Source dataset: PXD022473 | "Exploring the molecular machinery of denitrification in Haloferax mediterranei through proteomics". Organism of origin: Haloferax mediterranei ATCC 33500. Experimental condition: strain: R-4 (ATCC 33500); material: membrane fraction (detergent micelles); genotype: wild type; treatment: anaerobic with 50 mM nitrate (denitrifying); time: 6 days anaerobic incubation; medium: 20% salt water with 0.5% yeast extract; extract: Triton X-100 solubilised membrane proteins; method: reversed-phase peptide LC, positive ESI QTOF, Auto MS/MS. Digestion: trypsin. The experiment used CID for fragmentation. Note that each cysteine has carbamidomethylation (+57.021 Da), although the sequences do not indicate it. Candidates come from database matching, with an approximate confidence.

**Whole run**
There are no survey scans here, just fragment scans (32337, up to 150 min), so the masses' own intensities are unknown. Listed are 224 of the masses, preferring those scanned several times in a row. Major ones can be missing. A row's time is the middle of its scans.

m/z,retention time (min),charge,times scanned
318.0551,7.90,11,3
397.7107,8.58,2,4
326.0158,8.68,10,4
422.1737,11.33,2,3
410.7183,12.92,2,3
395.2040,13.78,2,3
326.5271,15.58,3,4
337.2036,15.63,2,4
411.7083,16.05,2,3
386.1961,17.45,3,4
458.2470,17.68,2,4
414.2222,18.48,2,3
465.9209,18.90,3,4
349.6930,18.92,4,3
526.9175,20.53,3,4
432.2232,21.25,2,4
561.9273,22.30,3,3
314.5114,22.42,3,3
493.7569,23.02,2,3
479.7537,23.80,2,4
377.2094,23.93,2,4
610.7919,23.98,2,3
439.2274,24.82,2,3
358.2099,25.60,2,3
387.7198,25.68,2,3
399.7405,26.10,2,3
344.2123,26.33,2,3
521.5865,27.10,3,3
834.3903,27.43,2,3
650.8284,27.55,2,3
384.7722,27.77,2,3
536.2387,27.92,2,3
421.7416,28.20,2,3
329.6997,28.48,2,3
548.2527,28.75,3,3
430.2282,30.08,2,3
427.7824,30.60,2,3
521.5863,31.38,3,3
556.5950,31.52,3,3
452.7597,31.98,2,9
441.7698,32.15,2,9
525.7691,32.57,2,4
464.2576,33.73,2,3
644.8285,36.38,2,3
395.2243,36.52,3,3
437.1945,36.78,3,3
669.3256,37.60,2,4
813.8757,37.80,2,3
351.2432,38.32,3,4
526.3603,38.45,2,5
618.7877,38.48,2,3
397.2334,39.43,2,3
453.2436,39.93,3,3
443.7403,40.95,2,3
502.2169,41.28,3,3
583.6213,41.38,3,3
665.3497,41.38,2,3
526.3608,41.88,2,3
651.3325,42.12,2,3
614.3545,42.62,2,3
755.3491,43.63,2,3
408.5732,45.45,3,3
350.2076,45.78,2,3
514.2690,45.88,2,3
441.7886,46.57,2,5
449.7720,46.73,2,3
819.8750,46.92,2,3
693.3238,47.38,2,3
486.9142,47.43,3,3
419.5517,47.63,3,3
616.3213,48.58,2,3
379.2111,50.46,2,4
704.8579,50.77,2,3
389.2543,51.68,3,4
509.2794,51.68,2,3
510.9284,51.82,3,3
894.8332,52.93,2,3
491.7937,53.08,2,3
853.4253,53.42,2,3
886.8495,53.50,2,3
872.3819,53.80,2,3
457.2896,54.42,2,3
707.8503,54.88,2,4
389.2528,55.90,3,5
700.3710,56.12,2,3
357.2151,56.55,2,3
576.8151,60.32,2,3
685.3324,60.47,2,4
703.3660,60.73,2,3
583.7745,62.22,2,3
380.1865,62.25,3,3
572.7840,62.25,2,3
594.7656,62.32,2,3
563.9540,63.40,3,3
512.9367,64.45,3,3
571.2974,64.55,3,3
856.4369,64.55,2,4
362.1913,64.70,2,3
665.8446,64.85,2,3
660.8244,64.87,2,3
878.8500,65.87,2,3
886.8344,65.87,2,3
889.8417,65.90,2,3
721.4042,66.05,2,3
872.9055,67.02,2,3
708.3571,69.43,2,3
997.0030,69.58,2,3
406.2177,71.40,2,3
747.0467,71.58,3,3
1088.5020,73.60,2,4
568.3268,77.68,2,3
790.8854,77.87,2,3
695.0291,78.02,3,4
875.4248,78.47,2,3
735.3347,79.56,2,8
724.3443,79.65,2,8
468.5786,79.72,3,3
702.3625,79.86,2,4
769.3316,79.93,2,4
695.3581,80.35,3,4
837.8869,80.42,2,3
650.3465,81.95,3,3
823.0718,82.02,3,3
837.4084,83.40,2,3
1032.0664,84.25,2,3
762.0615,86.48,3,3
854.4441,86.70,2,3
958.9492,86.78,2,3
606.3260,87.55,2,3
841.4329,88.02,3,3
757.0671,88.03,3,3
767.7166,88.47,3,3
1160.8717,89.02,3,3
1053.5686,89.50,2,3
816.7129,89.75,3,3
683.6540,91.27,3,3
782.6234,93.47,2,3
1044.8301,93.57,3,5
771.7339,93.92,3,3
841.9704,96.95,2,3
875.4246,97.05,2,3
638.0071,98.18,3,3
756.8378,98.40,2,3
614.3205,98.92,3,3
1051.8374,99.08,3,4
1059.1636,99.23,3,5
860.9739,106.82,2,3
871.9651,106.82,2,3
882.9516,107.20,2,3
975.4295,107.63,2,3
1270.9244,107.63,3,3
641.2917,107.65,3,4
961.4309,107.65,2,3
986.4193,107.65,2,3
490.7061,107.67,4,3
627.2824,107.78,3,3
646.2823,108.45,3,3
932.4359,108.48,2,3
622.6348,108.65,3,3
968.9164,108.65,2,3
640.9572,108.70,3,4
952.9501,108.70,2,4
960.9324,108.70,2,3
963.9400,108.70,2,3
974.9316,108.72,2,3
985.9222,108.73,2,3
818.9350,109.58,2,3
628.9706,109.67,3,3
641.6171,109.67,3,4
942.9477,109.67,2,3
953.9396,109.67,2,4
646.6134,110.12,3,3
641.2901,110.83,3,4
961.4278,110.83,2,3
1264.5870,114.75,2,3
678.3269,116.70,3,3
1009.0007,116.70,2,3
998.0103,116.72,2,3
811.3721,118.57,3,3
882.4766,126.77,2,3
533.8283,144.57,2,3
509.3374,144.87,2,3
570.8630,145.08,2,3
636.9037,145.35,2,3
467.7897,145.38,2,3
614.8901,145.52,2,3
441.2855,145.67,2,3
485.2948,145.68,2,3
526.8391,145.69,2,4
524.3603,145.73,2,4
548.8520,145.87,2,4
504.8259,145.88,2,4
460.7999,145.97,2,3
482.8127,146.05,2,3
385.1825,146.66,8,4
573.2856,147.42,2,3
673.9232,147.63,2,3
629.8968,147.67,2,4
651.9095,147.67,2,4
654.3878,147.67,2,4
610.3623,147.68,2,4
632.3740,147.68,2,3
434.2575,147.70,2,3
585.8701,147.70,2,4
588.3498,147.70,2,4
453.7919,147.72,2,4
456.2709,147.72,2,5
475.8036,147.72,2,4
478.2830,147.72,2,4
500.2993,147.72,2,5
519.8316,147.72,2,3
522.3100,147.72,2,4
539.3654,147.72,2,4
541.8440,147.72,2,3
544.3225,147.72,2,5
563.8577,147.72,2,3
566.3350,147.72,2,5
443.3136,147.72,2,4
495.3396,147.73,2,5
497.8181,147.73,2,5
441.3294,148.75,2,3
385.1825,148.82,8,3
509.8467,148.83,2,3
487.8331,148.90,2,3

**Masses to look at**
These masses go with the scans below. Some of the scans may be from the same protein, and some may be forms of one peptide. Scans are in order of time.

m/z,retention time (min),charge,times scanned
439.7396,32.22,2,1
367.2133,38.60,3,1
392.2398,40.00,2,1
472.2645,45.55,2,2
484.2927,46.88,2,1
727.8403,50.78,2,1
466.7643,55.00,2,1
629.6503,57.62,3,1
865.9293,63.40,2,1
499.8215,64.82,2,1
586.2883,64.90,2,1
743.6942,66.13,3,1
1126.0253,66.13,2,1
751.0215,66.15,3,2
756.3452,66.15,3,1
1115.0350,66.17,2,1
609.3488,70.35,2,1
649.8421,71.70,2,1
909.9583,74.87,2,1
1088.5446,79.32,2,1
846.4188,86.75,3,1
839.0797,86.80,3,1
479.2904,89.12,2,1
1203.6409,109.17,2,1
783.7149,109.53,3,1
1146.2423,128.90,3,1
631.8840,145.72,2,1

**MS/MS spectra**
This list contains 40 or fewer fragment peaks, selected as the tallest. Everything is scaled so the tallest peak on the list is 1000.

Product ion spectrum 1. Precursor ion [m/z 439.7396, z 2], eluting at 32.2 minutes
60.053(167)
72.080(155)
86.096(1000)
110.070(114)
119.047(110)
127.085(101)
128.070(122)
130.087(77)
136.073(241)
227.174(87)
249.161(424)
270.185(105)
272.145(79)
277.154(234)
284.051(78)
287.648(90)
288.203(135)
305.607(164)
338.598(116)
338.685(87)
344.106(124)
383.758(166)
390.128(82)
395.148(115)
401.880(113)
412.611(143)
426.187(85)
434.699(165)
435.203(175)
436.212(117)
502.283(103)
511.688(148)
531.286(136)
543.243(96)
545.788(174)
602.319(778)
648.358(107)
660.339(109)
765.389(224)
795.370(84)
Labelled peaks:
86.096,imm(L/I)
136.073,imm(Y)
249.161,a2
277.154,b2
288.203,y2
531.286,y4
602.319,y5
765.389,y6
Best candidate: LYADQLR
Posterior probability: 99%
Alternative assignments: none
Source protein: RND transporter (HFX_2799, I3R8B3)

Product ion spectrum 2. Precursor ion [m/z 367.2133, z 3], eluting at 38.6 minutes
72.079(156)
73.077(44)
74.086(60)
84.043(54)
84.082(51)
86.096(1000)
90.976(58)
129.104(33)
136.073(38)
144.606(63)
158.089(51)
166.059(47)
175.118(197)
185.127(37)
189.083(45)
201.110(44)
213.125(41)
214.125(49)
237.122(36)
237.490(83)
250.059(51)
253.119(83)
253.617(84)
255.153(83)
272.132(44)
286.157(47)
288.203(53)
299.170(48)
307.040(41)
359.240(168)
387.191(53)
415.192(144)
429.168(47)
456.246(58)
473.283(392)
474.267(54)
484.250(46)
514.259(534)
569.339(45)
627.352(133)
Labelled peaks:
72.079,imm(V)
84.043,imm(E-H2O)
86.096,imm(L/I)
144.606,y2^2
175.118,y1
185.127,AL internal
288.203,y2
299.170,LNA internal
359.240,y3
415.192,b3
456.246,EVLN internal
473.283,y4
514.259,b4
569.339,y5-NH3
627.352,b5
Best candidate: REEVLNALR
Posterior probability: 99%
Alternative assignments: none
Source protein: CBS domain-containing protein (HFX_0995, I3R3A3)

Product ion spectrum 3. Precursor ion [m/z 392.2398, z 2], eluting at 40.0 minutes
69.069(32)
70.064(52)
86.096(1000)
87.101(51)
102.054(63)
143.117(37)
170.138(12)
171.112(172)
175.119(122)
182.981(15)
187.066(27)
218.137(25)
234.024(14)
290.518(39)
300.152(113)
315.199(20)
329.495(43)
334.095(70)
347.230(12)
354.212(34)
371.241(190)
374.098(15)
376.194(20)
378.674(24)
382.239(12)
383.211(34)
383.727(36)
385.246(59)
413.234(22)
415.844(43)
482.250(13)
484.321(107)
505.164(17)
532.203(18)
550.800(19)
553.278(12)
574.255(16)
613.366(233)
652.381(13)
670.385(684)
Labelled peaks:
70.064,imm(P)
86.096,imm(L/I)
87.101,imm(L/I) iso1
102.054,imm(E)
143.117,a2
171.112,b2
175.119,y1
300.152,b3
354.212,y3-NH3
371.241,y3
383.727,precursor-NH3^2
413.234,b4
484.321,y4
613.366,y5
652.381,y6-H2O
670.385,y6
Best candidate: IGELPVR
Posterior probability: 99%
Alternative assignments: none
Source protein: CBS domain-containing protein (HFX_0995, I3R3A3)

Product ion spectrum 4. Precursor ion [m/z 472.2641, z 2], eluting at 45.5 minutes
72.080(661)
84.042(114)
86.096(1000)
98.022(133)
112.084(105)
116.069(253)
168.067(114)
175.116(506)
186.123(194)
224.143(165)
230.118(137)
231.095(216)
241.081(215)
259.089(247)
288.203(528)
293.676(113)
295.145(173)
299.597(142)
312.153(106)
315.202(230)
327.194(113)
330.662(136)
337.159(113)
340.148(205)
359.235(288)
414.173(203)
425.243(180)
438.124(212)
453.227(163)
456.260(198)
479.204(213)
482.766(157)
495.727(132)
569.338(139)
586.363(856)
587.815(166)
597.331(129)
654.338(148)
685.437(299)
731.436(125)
Against scan 2, the neutral mass is about 156.10 Da lighter. The peaks in common include scan 2's y1, y2 and y3. Moved by the same mass: that scan's b3 to 259.089 (b2 here).
Labelled peaks:
72.080,imm(V)
86.096,imm(L/I)
112.084,imm(R-NH3)
175.116,y1
231.095,a2
241.081,b2-H2O
259.089,b2
288.203,y2
340.148,b3-H2O
359.235,y3
453.227,b4-H2O
456.260,y4-NH3
569.338,y5-NH3
586.363,y5
685.437,y6
Best candidate: EEVLNALR
Posterior probability: 98%
Alternative assignments: none
Source protein: CBS domain-containing protein (HFX_0995, I3R3A3)

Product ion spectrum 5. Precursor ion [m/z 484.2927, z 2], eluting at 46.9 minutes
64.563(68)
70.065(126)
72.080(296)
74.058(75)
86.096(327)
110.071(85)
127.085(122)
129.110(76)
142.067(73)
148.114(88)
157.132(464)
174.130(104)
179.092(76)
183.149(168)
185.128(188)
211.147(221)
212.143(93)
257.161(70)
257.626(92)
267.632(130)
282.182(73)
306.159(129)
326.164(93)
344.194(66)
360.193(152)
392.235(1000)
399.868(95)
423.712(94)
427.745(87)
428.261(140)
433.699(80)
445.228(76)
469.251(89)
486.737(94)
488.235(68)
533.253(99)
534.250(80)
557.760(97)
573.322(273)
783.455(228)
Labelled peaks:
70.065,imm(P)
72.080,imm(V)
86.096,imm(L/I)
157.132,a2
185.128,b2
282.182,b3
392.235,y7^2
427.745,y8^2
573.322,y5
783.455,y7
Best candidate: IAPIPEVTK
Posterior probability: 85%
Alternative assignments: none
Source protein: AsnC family transcriptional regulator (lrp, I3R427)

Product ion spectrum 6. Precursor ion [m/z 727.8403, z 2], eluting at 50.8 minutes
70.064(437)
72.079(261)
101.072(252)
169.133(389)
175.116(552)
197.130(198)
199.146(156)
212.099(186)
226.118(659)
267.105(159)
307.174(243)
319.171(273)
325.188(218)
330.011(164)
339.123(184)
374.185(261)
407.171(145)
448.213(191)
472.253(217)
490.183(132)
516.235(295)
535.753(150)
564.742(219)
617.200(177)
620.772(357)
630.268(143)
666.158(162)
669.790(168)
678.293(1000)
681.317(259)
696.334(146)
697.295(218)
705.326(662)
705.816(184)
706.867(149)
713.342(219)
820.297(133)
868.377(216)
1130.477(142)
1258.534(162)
Labelled peaks:
70.064,imm(P)
72.079,imm(V)
101.072,imm(Q)
169.133,a2
175.116,y1
197.130,b2
226.118,PQ internal
307.174,b3-H2O
319.171,y3
325.188,b3
448.213,y4
472.253,b4
620.772,y11-H2O^2
669.790,y12-NH3^2
678.293,y12^2
868.377,y8
1130.477,y10
1258.534,y11
Best candidate: VPQFDGSEFEGSR
Posterior probability: 90%
Alternative assignments: none
Source protein: CBS domain-containing protein (HFX_0995, I3R3A3)

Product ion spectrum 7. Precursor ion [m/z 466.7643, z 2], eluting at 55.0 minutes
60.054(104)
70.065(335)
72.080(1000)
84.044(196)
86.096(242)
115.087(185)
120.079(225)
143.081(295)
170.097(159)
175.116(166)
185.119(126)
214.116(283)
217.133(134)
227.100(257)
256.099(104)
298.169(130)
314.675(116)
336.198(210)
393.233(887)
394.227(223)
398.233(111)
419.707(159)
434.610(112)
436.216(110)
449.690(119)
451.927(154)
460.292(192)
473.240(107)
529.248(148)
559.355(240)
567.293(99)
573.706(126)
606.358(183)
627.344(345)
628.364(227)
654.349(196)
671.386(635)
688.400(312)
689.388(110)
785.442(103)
Labelled peaks:
70.065,imm(P)
72.080,imm(V)
84.044,imm(E-H2O)
86.096,imm(L/I)
120.079,imm(F)
175.116,y1
217.133,a2
393.233,y7^2
460.292,y4
473.240,b4
559.355,y5
688.400,y6
785.442,y7
Best candidate: FPEVATLR
Posterior probability: 99%
Alternative assignments: none
Source protein: AsnC family transcriptional regulator (lrp, I3R427)

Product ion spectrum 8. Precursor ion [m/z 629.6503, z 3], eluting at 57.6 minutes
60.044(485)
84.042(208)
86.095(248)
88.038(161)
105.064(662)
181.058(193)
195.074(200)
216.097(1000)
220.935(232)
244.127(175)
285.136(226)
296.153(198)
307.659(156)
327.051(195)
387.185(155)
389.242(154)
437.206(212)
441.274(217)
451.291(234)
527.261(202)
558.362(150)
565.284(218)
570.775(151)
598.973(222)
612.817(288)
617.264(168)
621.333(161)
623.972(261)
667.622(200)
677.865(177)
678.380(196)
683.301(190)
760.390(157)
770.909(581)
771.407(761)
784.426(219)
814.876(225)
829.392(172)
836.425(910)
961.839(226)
Labelled peaks:
60.044,a1
86.095,imm(L/I)
88.038,imm(D)
216.097,b2
612.817,y11-NH3^2
621.333,y11^2
623.972,precursor-NH3^3
677.865,y12^2
770.909,y14^2
771.407,y14^2 iso1
836.425,y15^2
Best candidate: SQMGEILAQGSLPEDRR
Posterior probability: 80%
Alternative assignments: none
Source protein: CBS domain-containing protein (HFX_0995, I3R3A3), if the peptide is right

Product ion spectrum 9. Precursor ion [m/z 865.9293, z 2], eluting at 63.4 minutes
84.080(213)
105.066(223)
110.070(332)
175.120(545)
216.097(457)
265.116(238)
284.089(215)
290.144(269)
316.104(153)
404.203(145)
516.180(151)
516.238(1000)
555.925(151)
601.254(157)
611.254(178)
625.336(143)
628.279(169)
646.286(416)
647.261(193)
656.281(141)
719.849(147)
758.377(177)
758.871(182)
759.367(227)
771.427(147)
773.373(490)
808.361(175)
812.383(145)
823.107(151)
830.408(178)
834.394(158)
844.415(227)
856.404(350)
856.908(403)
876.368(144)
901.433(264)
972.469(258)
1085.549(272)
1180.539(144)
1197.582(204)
Labelled peaks:
175.120,y1
216.097,b2
290.144,y2
516.180,b5-NH3
516.238,y4
628.279,b6-H2O
646.286,b6
758.377,y14^2
759.367,b7
773.373,y7
812.383,b8-H2O
830.408,b8
856.908,precursor-H2O^2
901.433,y8
972.469,y9
1085.549,y10
1197.582,b12-H2O
Best candidate: SQMGEILAQGSLPEDR
Posterior probability: 90%
Alternative assignments: none
Source protein: CBS domain-containing protein (HFX_0995, I3R3A3)

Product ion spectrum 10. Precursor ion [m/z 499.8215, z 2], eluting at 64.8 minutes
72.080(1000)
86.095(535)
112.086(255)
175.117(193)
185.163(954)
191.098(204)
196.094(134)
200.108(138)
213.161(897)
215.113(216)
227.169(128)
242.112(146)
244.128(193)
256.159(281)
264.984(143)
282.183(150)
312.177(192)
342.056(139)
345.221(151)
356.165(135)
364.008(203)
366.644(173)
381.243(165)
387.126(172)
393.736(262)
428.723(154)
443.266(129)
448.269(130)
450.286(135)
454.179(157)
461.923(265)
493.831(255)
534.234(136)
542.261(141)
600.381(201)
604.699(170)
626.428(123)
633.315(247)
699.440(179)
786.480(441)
Labelled peaks:
72.080,imm(V)
86.095,imm(L/I)
112.086,imm(R-NH3)
175.117,y1
185.163,a2
213.161,b2
215.113,y2-NH3
244.128,SVG internal
282.183,b3-H2O
345.221,y3
381.243,b4-H2O
450.286,y9^2
600.381,y6
699.440,y7
786.480,y8
Best candidate: VLSVGVVIGR
Posterior probability: 99%
Alternative assignments: none
Source protein: RND transporter (HFX_2799, I3R8B3)

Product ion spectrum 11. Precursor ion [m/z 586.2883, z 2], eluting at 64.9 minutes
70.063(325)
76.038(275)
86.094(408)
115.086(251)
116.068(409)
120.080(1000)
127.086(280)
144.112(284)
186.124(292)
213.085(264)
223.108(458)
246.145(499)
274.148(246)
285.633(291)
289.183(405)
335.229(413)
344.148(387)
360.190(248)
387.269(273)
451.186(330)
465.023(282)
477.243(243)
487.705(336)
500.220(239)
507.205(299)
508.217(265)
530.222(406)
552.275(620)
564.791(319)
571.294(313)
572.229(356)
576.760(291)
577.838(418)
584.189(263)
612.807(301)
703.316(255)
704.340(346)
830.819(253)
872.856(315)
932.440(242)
Labelled peaks:
86.094,imm(L/I)
552.275,y4
Best candidate: IDYEVYVDR
Posterior probability: 45%
Alternative assignments: none
Source protein: RND transporter (HFX_2799, I3R8B3), if the peptide is right

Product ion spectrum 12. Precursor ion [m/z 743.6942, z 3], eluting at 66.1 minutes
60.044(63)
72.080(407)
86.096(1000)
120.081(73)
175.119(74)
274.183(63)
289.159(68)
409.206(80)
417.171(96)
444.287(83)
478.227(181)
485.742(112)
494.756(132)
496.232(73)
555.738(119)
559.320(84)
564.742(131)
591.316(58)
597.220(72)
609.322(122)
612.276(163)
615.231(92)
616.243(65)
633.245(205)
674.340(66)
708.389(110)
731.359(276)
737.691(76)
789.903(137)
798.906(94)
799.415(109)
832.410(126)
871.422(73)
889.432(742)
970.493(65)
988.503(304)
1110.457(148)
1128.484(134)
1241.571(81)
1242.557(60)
Labelled peaks:
60.044,a1
72.080,imm(V)
86.096,imm(L/I)
175.119,y1
274.183,y2
409.206,PPVD internal
417.171,b5
444.287,y4
485.742,y10-H2O^2
494.756,y10^2
559.320,y5
609.322,PPVDSI internal
615.231,b7-H2O
633.245,b7
674.340,y6
731.359,y7
737.691,precursor-H2O^3
789.903,y16-H2O^2
798.906,y16^2
799.415,y16^2 iso1
832.410,y8
871.422,y9-H2O
889.432,y9
970.493,y10-H2O
988.503,y10
1110.457,b12-H2O
1128.484,b12
1241.571,b13
Best candidate: SGSGQSEPPVDSIVGTGDDGIVR
Posterior probability: 99%
Alternative assignments: none
Source protein: Oxidase (hcpB, I3R351)

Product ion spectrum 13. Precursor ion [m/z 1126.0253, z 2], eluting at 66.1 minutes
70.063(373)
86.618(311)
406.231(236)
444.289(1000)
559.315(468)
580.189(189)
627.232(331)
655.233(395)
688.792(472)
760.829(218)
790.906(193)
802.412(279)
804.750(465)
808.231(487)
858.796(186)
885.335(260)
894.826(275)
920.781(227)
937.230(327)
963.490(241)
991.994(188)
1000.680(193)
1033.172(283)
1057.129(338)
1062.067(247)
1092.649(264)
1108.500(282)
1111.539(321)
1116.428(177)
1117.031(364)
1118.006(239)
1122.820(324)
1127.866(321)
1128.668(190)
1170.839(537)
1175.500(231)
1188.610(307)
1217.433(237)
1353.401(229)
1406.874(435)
Labelled peaks:
70.063,imm(P)
444.289,y4
559.315,y5
627.232,a7
655.233,b7
1117.031,precursor-H2O^2
1188.610,y12
Best candidate: SGSGQSEPPVDSIVGTGDDGIVR + a sodium ion in place of a proton (+21.982 Da) (site open)
Posterior probability: 40%
Alternative assignments: none
Source protein: Oxidase (hcpB, I3R351), if the peptide is right

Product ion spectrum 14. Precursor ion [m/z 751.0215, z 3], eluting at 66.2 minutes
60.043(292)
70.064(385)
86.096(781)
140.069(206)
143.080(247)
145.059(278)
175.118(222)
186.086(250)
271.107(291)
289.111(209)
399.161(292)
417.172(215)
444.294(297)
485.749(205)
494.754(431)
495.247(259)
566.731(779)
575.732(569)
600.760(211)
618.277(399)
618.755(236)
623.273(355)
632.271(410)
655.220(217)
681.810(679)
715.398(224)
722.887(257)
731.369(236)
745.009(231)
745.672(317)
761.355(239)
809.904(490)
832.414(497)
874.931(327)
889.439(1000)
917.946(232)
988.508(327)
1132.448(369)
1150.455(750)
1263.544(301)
Compared with scan 12, the neutral mass is about 21.98 Da heavier. The peaks in common include scan 12's b5, y1, y4, y7, y8, y9, y10 and y10^2. Moved by the same mass, divided by the ion's charge: scan 12's b12 to 1150.455, b13 to 1263.544, y16^2 to 809.904.
Labelled peaks:
60.043,imm(S)
70.064,imm(P)
86.096,imm(L/I)
145.059,b2
175.118,y1
186.086,GQ internal
271.107,b4-H2O
289.111,b4
399.161,b5-H2O
417.172,b5
444.294,y4
485.749,y10-H2O^2
494.754,y10^2
731.369,y7
745.009,precursor-H2O^3
809.904,y16^2
832.414,y8
889.439,y9
917.946,y18^2
988.508,y10
1132.448,b12-H2O
1150.455,b12
1263.544,b13
Best candidate: SGSGQSEPPVDSIVGTGDDGIVR with a sodium ion in place of a proton (+21.982 Da); the site is not settled
Posterior probability: 90%
Alternative assignments: none
Source protein: Oxidase (hcpB, I3R351)

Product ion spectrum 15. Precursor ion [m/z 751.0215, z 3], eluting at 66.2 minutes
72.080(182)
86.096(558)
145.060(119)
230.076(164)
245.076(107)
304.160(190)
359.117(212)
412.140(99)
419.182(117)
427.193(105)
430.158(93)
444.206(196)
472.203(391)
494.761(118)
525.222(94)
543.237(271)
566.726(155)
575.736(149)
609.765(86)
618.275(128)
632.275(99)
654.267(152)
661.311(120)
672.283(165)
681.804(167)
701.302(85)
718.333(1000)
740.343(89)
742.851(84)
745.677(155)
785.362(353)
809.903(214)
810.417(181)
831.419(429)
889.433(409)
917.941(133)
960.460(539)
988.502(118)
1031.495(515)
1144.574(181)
Labelled peaks:
72.080,imm(V)
86.096,imm(L/I)
145.060,b2
889.433,y9
917.941,y18^2
988.502,y10
Best candidate: SGSGQSEPPVDSIVGTGDDGIVR plus a sodium ion in place of a proton (+21.982 Da), site not determined
Posterior probability: 40%
Alternative assignments: none
Source protein: Oxidase (hcpB, I3R351), if the peptide is right

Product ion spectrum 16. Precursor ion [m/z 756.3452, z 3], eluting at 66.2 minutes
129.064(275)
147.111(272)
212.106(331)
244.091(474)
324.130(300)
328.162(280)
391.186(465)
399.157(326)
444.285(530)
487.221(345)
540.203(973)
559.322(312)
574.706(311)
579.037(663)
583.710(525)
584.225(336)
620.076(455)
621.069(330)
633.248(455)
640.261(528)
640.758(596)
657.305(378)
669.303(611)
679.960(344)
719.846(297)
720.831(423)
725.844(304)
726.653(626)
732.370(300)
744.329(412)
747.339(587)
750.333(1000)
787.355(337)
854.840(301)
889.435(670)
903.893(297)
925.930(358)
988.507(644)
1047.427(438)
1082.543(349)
Labelled peaks:
399.157,b5-H2O
444.285,y4
559.322,y5
633.248,b7
720.831,y14^2
750.333,precursor-H2O^3
889.435,y9
925.930,y18^2
988.507,y10
Best candidate: SGSGQSEPPVDSIVGTGDDGIVR with a calcium ion in place of two protons (+37.947 Da) (unlocalised)
Posterior probability: 40%
Alternative assignments: none
Source protein: Oxidase (hcpB, I3R351), if the peptide is right

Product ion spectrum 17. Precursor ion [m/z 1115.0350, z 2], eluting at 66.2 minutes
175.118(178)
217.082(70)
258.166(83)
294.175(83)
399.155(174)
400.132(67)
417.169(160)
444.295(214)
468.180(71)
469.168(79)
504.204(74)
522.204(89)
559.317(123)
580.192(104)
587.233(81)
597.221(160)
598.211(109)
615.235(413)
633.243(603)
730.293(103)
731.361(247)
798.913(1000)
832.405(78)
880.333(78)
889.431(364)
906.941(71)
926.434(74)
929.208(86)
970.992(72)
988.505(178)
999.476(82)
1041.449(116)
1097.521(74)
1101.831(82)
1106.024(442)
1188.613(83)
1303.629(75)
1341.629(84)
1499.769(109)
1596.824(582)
The same neutral mass as scan 12, at another charge and at about the same time. The peaks in common include scan 12's y1, y4, y5, y7, y8, y9, y10 and y16^2.
Labelled peaks:
175.118,y1
217.082,SE internal
399.155,b5-H2O
417.169,b5
444.295,y4
504.204,b6
559.317,y5
615.235,b7-H2O
633.243,b7
730.293,b8
731.361,y7
798.913,y16^2
832.405,y8
889.431,y9
906.941,y18^2
926.434,b10
970.992,y19^2
988.505,y10
999.476,y20^2
1041.449,b11
1106.024,precursor-H2O^2
1188.613,y12
1303.629,y13
1499.769,y15
1596.824,y16
Best candidate: SGSGQSEPPVDSIVGTGDDGIVR
Posterior probability: 99%
Alternative assignments: none
Source protein: Oxidase (hcpB, I3R351)

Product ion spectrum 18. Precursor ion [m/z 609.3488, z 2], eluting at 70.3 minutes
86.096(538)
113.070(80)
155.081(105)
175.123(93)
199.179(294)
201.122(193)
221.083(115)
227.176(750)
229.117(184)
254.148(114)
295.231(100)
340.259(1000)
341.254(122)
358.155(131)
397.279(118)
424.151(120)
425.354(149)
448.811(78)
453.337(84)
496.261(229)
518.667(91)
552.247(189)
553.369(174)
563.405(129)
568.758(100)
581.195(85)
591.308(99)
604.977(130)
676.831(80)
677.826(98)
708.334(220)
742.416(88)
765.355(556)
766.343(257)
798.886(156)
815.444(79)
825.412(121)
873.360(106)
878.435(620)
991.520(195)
Labelled peaks:
86.096,imm(L/I)
199.179,a2
201.122,VE-CO internal
227.176,b2
229.117,VE internal
340.259,b3
397.279,LLLG internal
453.337,b4
496.261,y9^2
552.247,y4
708.334,y6
765.355,y7
878.435,y8
991.520,y9
Best candidate: LLLLGGVEM[+15.9949]TR
Posterior probability: 99%
Alternative assignments: none
Source protein: CBS domain-containing protein (HFX_0995, I3R3A3)

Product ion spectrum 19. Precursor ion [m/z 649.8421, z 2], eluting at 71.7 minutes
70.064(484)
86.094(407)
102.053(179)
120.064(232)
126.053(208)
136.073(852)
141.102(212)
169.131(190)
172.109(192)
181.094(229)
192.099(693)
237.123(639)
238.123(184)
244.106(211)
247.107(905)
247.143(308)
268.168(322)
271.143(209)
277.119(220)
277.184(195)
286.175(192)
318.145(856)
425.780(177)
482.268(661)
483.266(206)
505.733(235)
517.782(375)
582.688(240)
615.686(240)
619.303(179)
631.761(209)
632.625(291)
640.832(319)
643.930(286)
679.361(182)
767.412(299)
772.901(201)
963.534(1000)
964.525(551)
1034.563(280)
Labelled peaks:
70.064,imm(P)
86.094,imm(L/I)
136.073,imm(Y)
237.123,a2
244.106,GW internal
247.107,b2-H2O
268.168,APV internal
318.145,b3-H2O
482.268,y8^2
517.782,y9^2
640.832,precursor-H2O^2
767.412,y6
963.534,y8
1034.563,y9
Best candidate: YTAPVLYGWTK
Posterior probability: 90%
Alternative assignments: none
Source protein: CBS domain-containing protein (HFX_0995, I3R3A3)

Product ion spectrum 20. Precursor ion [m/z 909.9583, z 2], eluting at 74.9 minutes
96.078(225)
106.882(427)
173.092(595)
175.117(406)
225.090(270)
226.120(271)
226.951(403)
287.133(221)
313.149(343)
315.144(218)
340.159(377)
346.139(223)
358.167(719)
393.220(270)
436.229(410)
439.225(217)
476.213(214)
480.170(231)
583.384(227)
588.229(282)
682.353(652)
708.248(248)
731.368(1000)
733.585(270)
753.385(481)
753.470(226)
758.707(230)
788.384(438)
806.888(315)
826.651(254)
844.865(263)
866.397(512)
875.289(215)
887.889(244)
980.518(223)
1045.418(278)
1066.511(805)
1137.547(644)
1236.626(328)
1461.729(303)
Labelled peaks:
173.092,b2
175.117,y1
226.120,b3-H2O
287.133,TAN internal
340.159,b4-H2O
358.167,b4
436.229,y3
439.225,NPQV internal
682.353,b7
731.368,y13^2
753.385,b8
788.384,y14^2
866.397,y7
1066.511,y9
1137.547,y10
1236.626,y11
1461.729,y13
Best candidate: ATANPQVASLLSDDFNR
Posterior probability: 99%
Alternative assignments: none
Source protein: RND transporter (HFX_2799, I3R8B3)

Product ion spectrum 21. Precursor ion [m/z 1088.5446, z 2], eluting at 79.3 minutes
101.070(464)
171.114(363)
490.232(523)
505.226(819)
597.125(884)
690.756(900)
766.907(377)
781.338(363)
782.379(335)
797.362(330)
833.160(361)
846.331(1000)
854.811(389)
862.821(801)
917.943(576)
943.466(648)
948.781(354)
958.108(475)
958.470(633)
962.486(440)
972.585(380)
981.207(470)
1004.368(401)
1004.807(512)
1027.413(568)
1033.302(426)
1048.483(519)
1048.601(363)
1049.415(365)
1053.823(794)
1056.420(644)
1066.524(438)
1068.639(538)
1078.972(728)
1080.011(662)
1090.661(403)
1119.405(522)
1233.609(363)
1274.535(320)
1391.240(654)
Labelled peaks:
171.114,b2
943.466,y8
1080.011,precursor-NH3^2
1233.609,b12
Best candidate: GIEEFTATTSPVPLVTDNER
Posterior probability: 60%
Alternative assignments: none
Source protein: DNA 3'-5' helicase (uvrD, I3R1K8), if the peptide is right

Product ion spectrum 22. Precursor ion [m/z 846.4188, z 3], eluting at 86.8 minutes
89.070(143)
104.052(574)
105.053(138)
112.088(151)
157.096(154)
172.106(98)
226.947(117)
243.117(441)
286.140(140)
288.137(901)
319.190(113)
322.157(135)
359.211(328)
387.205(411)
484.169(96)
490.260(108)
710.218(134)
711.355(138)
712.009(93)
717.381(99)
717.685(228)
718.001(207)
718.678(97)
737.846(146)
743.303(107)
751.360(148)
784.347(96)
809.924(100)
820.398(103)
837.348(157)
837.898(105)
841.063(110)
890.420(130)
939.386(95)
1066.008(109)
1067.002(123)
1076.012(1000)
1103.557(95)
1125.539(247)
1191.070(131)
Labelled peaks: no assignments
Best candidate: no confident match

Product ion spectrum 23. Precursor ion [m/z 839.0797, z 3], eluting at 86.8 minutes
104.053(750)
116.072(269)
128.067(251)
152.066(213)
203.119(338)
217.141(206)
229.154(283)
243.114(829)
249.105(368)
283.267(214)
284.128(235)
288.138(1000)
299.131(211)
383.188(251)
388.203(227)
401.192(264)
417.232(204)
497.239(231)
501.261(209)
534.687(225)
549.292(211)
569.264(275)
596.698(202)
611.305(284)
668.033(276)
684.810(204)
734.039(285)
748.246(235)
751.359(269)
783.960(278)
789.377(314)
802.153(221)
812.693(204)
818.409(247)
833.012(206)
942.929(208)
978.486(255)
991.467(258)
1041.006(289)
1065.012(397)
Labelled peaks:
104.053,imm(M)
288.138,b3
611.305,PADEVV internal
751.359,y14-NH3^2
789.377,y6
991.467,y8
1065.012,y20^2
Best candidate: GVMVPADEVVALSANATTEENLER
Posterior probability: 60%
Alternative assignments: none
Source protein: CBS domain-containing protein (HFX_0995, I3R3A3), if the peptide is right

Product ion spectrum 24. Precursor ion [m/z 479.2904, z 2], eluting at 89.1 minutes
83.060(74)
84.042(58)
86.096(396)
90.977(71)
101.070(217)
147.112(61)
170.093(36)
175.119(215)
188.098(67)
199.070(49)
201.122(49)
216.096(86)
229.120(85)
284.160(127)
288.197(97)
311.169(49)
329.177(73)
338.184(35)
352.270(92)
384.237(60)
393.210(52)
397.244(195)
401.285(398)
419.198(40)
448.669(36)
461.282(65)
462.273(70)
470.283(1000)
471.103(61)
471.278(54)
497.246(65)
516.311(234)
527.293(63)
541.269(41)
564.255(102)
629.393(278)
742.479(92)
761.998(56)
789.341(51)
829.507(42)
Labelled peaks:
86.096,imm(L/I)
101.070,a1
175.119,y1
188.098,a2
199.070,b2-NH3
201.122,SL internal
216.096,b2
288.197,y2
311.169,b3-H2O
329.177,b3
401.285,y3
470.283,precursor-H2O^2
516.311,y4
629.393,y5
742.479,y6
829.507,y7
Best candidate: QSLLDLLR
Posterior probability: 99%
Alternative assignments: none
Source protein: AsnC family transcriptional regulator (lrp, I3R427)

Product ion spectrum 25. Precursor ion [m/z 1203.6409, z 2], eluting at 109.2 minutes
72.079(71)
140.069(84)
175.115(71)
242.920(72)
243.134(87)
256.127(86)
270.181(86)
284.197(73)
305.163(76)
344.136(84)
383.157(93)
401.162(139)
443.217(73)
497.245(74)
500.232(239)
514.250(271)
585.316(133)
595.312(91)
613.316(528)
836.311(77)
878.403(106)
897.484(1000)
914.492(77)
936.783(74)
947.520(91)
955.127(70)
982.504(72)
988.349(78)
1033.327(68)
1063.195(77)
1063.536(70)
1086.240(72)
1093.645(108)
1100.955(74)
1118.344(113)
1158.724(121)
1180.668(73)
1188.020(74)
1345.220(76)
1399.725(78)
Labelled peaks:
72.079,imm(V)
270.181,VAV internal
443.217,b4
514.250,b5
595.312,b6-H2O
613.316,b6
897.484,y17^2
914.492,y8
Best candidate: LDDVAVPPLSVSADLPVSDLIDR
Posterior probability: 60%
Alternative assignments: none
Source protein: CBS domain-containing protein (HFX_0995, I3R3A3), if the peptide is right

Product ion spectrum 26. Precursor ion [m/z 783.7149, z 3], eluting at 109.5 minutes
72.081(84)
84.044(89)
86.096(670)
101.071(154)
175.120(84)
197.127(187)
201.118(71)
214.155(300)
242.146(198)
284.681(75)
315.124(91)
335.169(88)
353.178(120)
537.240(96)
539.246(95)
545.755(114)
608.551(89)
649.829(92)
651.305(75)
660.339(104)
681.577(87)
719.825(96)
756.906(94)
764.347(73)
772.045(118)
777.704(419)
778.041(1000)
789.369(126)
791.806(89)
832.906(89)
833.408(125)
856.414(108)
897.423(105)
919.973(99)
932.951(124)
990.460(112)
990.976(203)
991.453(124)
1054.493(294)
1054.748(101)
Labelled peaks:
72.081,imm(V)
84.044,imm(E-H2O)
86.096,imm(L/I)
101.071,a1
175.120,y1
214.155,a2
242.146,b2
353.178,b4-NH3
539.246,b6-NH3
660.339,y6
777.704,precursor-H2O^3
778.041,precursor-NH3^3
789.369,y7
897.423,y17^2
932.951,y18^2
990.460,y19^2
1054.493,y21^2
Best candidate: QLGADAEAVAAALDELEDDGVVR + a sodium ion in place of a proton (+21.982 Da) (site open)
Posterior probability: 40%
Alternative assignments: none
Source protein: AsnC family transcriptional regulator (lrp, I3R427), if the peptide is right

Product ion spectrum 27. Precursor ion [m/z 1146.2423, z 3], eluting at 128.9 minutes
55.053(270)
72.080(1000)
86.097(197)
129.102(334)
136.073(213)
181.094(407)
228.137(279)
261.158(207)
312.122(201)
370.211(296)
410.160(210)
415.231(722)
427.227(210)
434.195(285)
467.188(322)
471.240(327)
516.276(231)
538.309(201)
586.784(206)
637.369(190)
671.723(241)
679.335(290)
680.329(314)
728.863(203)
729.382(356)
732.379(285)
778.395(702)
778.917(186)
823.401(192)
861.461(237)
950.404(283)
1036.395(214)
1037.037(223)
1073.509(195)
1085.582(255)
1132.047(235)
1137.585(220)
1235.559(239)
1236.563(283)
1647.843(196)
Labelled peaks:
72.080,imm(V)
86.097,imm(L/I)
136.073,imm(Y)
434.195,y4
467.188,y8-NH3^2
823.401,y15^2
950.404,y8
1073.509,b10
1235.559,y11
1236.563,y11 iso1
Best candidate: FPLIGDSLDDVQGVVYAPTVLATIDCLQSGDR as its M+2 isotope
Posterior probability: 60%
Alternative assignments: none
Source protein: CBS domain-containing protein (HFX_0995, I3R3A3), if the peptide is right

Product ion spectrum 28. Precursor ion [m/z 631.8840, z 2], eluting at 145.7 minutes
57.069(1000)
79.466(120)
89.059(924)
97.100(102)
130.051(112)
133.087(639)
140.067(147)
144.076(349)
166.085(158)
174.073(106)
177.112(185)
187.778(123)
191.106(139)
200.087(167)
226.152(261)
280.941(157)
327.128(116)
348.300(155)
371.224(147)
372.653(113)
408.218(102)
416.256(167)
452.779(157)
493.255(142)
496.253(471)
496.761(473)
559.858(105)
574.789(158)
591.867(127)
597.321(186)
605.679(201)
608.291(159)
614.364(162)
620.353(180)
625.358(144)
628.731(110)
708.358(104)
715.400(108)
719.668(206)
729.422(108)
Labelled peaks: no assignments
Best candidate: none found

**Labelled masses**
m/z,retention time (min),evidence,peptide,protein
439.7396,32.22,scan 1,LYADQLR,RND transporter (I3R8B3)
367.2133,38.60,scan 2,REEVLNALR,CBS domain-containing protein (I3R3A3)
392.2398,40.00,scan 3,IGELPVR,CBS domain-containing protein (I3R3A3)
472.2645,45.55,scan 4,EEVLNALR,CBS domain-containing protein (I3R3A3)
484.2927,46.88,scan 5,IAPIPEVTK,lrp
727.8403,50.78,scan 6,VPQFDGSEFEGSR,CBS domain-containing protein (I3R3A3)
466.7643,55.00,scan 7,FPEVATLR,lrp
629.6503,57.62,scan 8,SQMGEILAQGSLPEDRR (uncertain),"CBS domain-containing protein (I3R3A3), if the peptide is right"
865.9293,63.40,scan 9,SQMGEILAQGSLPEDR,CBS domain-containing protein (I3R3A3)
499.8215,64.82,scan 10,VLSVGVVIGR,RND transporter (I3R8B3)
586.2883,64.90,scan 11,IDYEVYVDR (only a guess),"RND transporter (I3R8B3), if the peptide is right"
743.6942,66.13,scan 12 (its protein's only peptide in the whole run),SGSGQSEPPVDSIVGTGDDGIVR,hcpB (rests on one peptide)
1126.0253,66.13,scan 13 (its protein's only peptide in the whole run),"SGSGQSEPPVDSIVGTGDDGIVR, carrying a sodium ion in place of a proton (+21.982 Da) at an undetermined site (only a guess)","hcpB, if the peptide is right (rests on one peptide)"
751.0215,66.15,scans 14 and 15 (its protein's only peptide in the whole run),"SGSGQSEPPVDSIVGTGDDGIVR plus a sodium ion in place of a proton (+21.982 Da), site not determined",hcpB (rests on one peptide)
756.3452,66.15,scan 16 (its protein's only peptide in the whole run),"SGSGQSEPPVDSIVGTGDDGIVR plus a calcium ion in place of two protons (+37.947 Da), site not determined (only a guess)","hcpB, if the peptide is right (rests on one peptide)"
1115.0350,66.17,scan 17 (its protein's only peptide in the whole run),SGSGQSEPPVDSIVGTGDDGIVR,hcpB (rests on one peptide)
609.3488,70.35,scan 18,LLLLGGVEM[+15.9949]TR,CBS domain-containing protein (I3R3A3)
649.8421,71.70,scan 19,YTAPVLYGWTK,CBS domain-containing protein (I3R3A3)
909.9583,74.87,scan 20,ATANPQVASLLSDDFNR,RND transporter (I3R8B3)
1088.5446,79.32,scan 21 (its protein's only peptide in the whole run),GIEEFTATTSPVPLVTDNER (uncertain),"uvrD, if the peptide is right (rests on one peptide)"
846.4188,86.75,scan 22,unlabelled,-
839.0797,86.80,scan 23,GVMVPADEVVALSANATTEENLER (uncertain),"CBS domain-containing protein (I3R3A3), if the peptide is right"
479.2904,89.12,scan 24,QSLLDLLR,lrp
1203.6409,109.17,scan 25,LDDVAVPPLSVSADLPVSDLIDR (uncertain),"CBS domain-containing protein (I3R3A3), if the peptide is right"
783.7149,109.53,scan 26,QLGADAEAVAAALDELEDDGVVR with a sodium ion in place of a proton (+21.982 Da) (unlocalised) (only a guess),"lrp, if the peptide is right"
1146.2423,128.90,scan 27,FPLIGDSLDDVQGVVYAPTVLATIDCLQSGDR as its M+2 isotope (uncertain),"CBS domain-containing protein (I3R3A3), if the peptide is right"
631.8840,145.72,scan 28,unlabelled,-

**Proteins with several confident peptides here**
- Scans 1, 10 and 20: 3 peptides of RND transporter (HFX_2799, I3R8B3). These scans cover residues 153-169, 388-394 and 417-426 of its 821 residues. Scan 11 may belong here too.
- Scans 2, 3, 4, 6, 9, 18 and 19: 7 peptides of CBS domain-containing protein (HFX_0995, I3R3A3). These scans cover residues 33-45, 137-147, 163-173 and 201-232 of its 365 residues. Scans 8, 23, 25 and 27 may belong here too.
- Scans 5, 7 and 24: 3 peptides of AsnC family transcriptional regulator (lrp, I3R427). These scans cover residues 4-11, 88-95 and 123-131 of its 161 residues. Scan 26 may belong here too.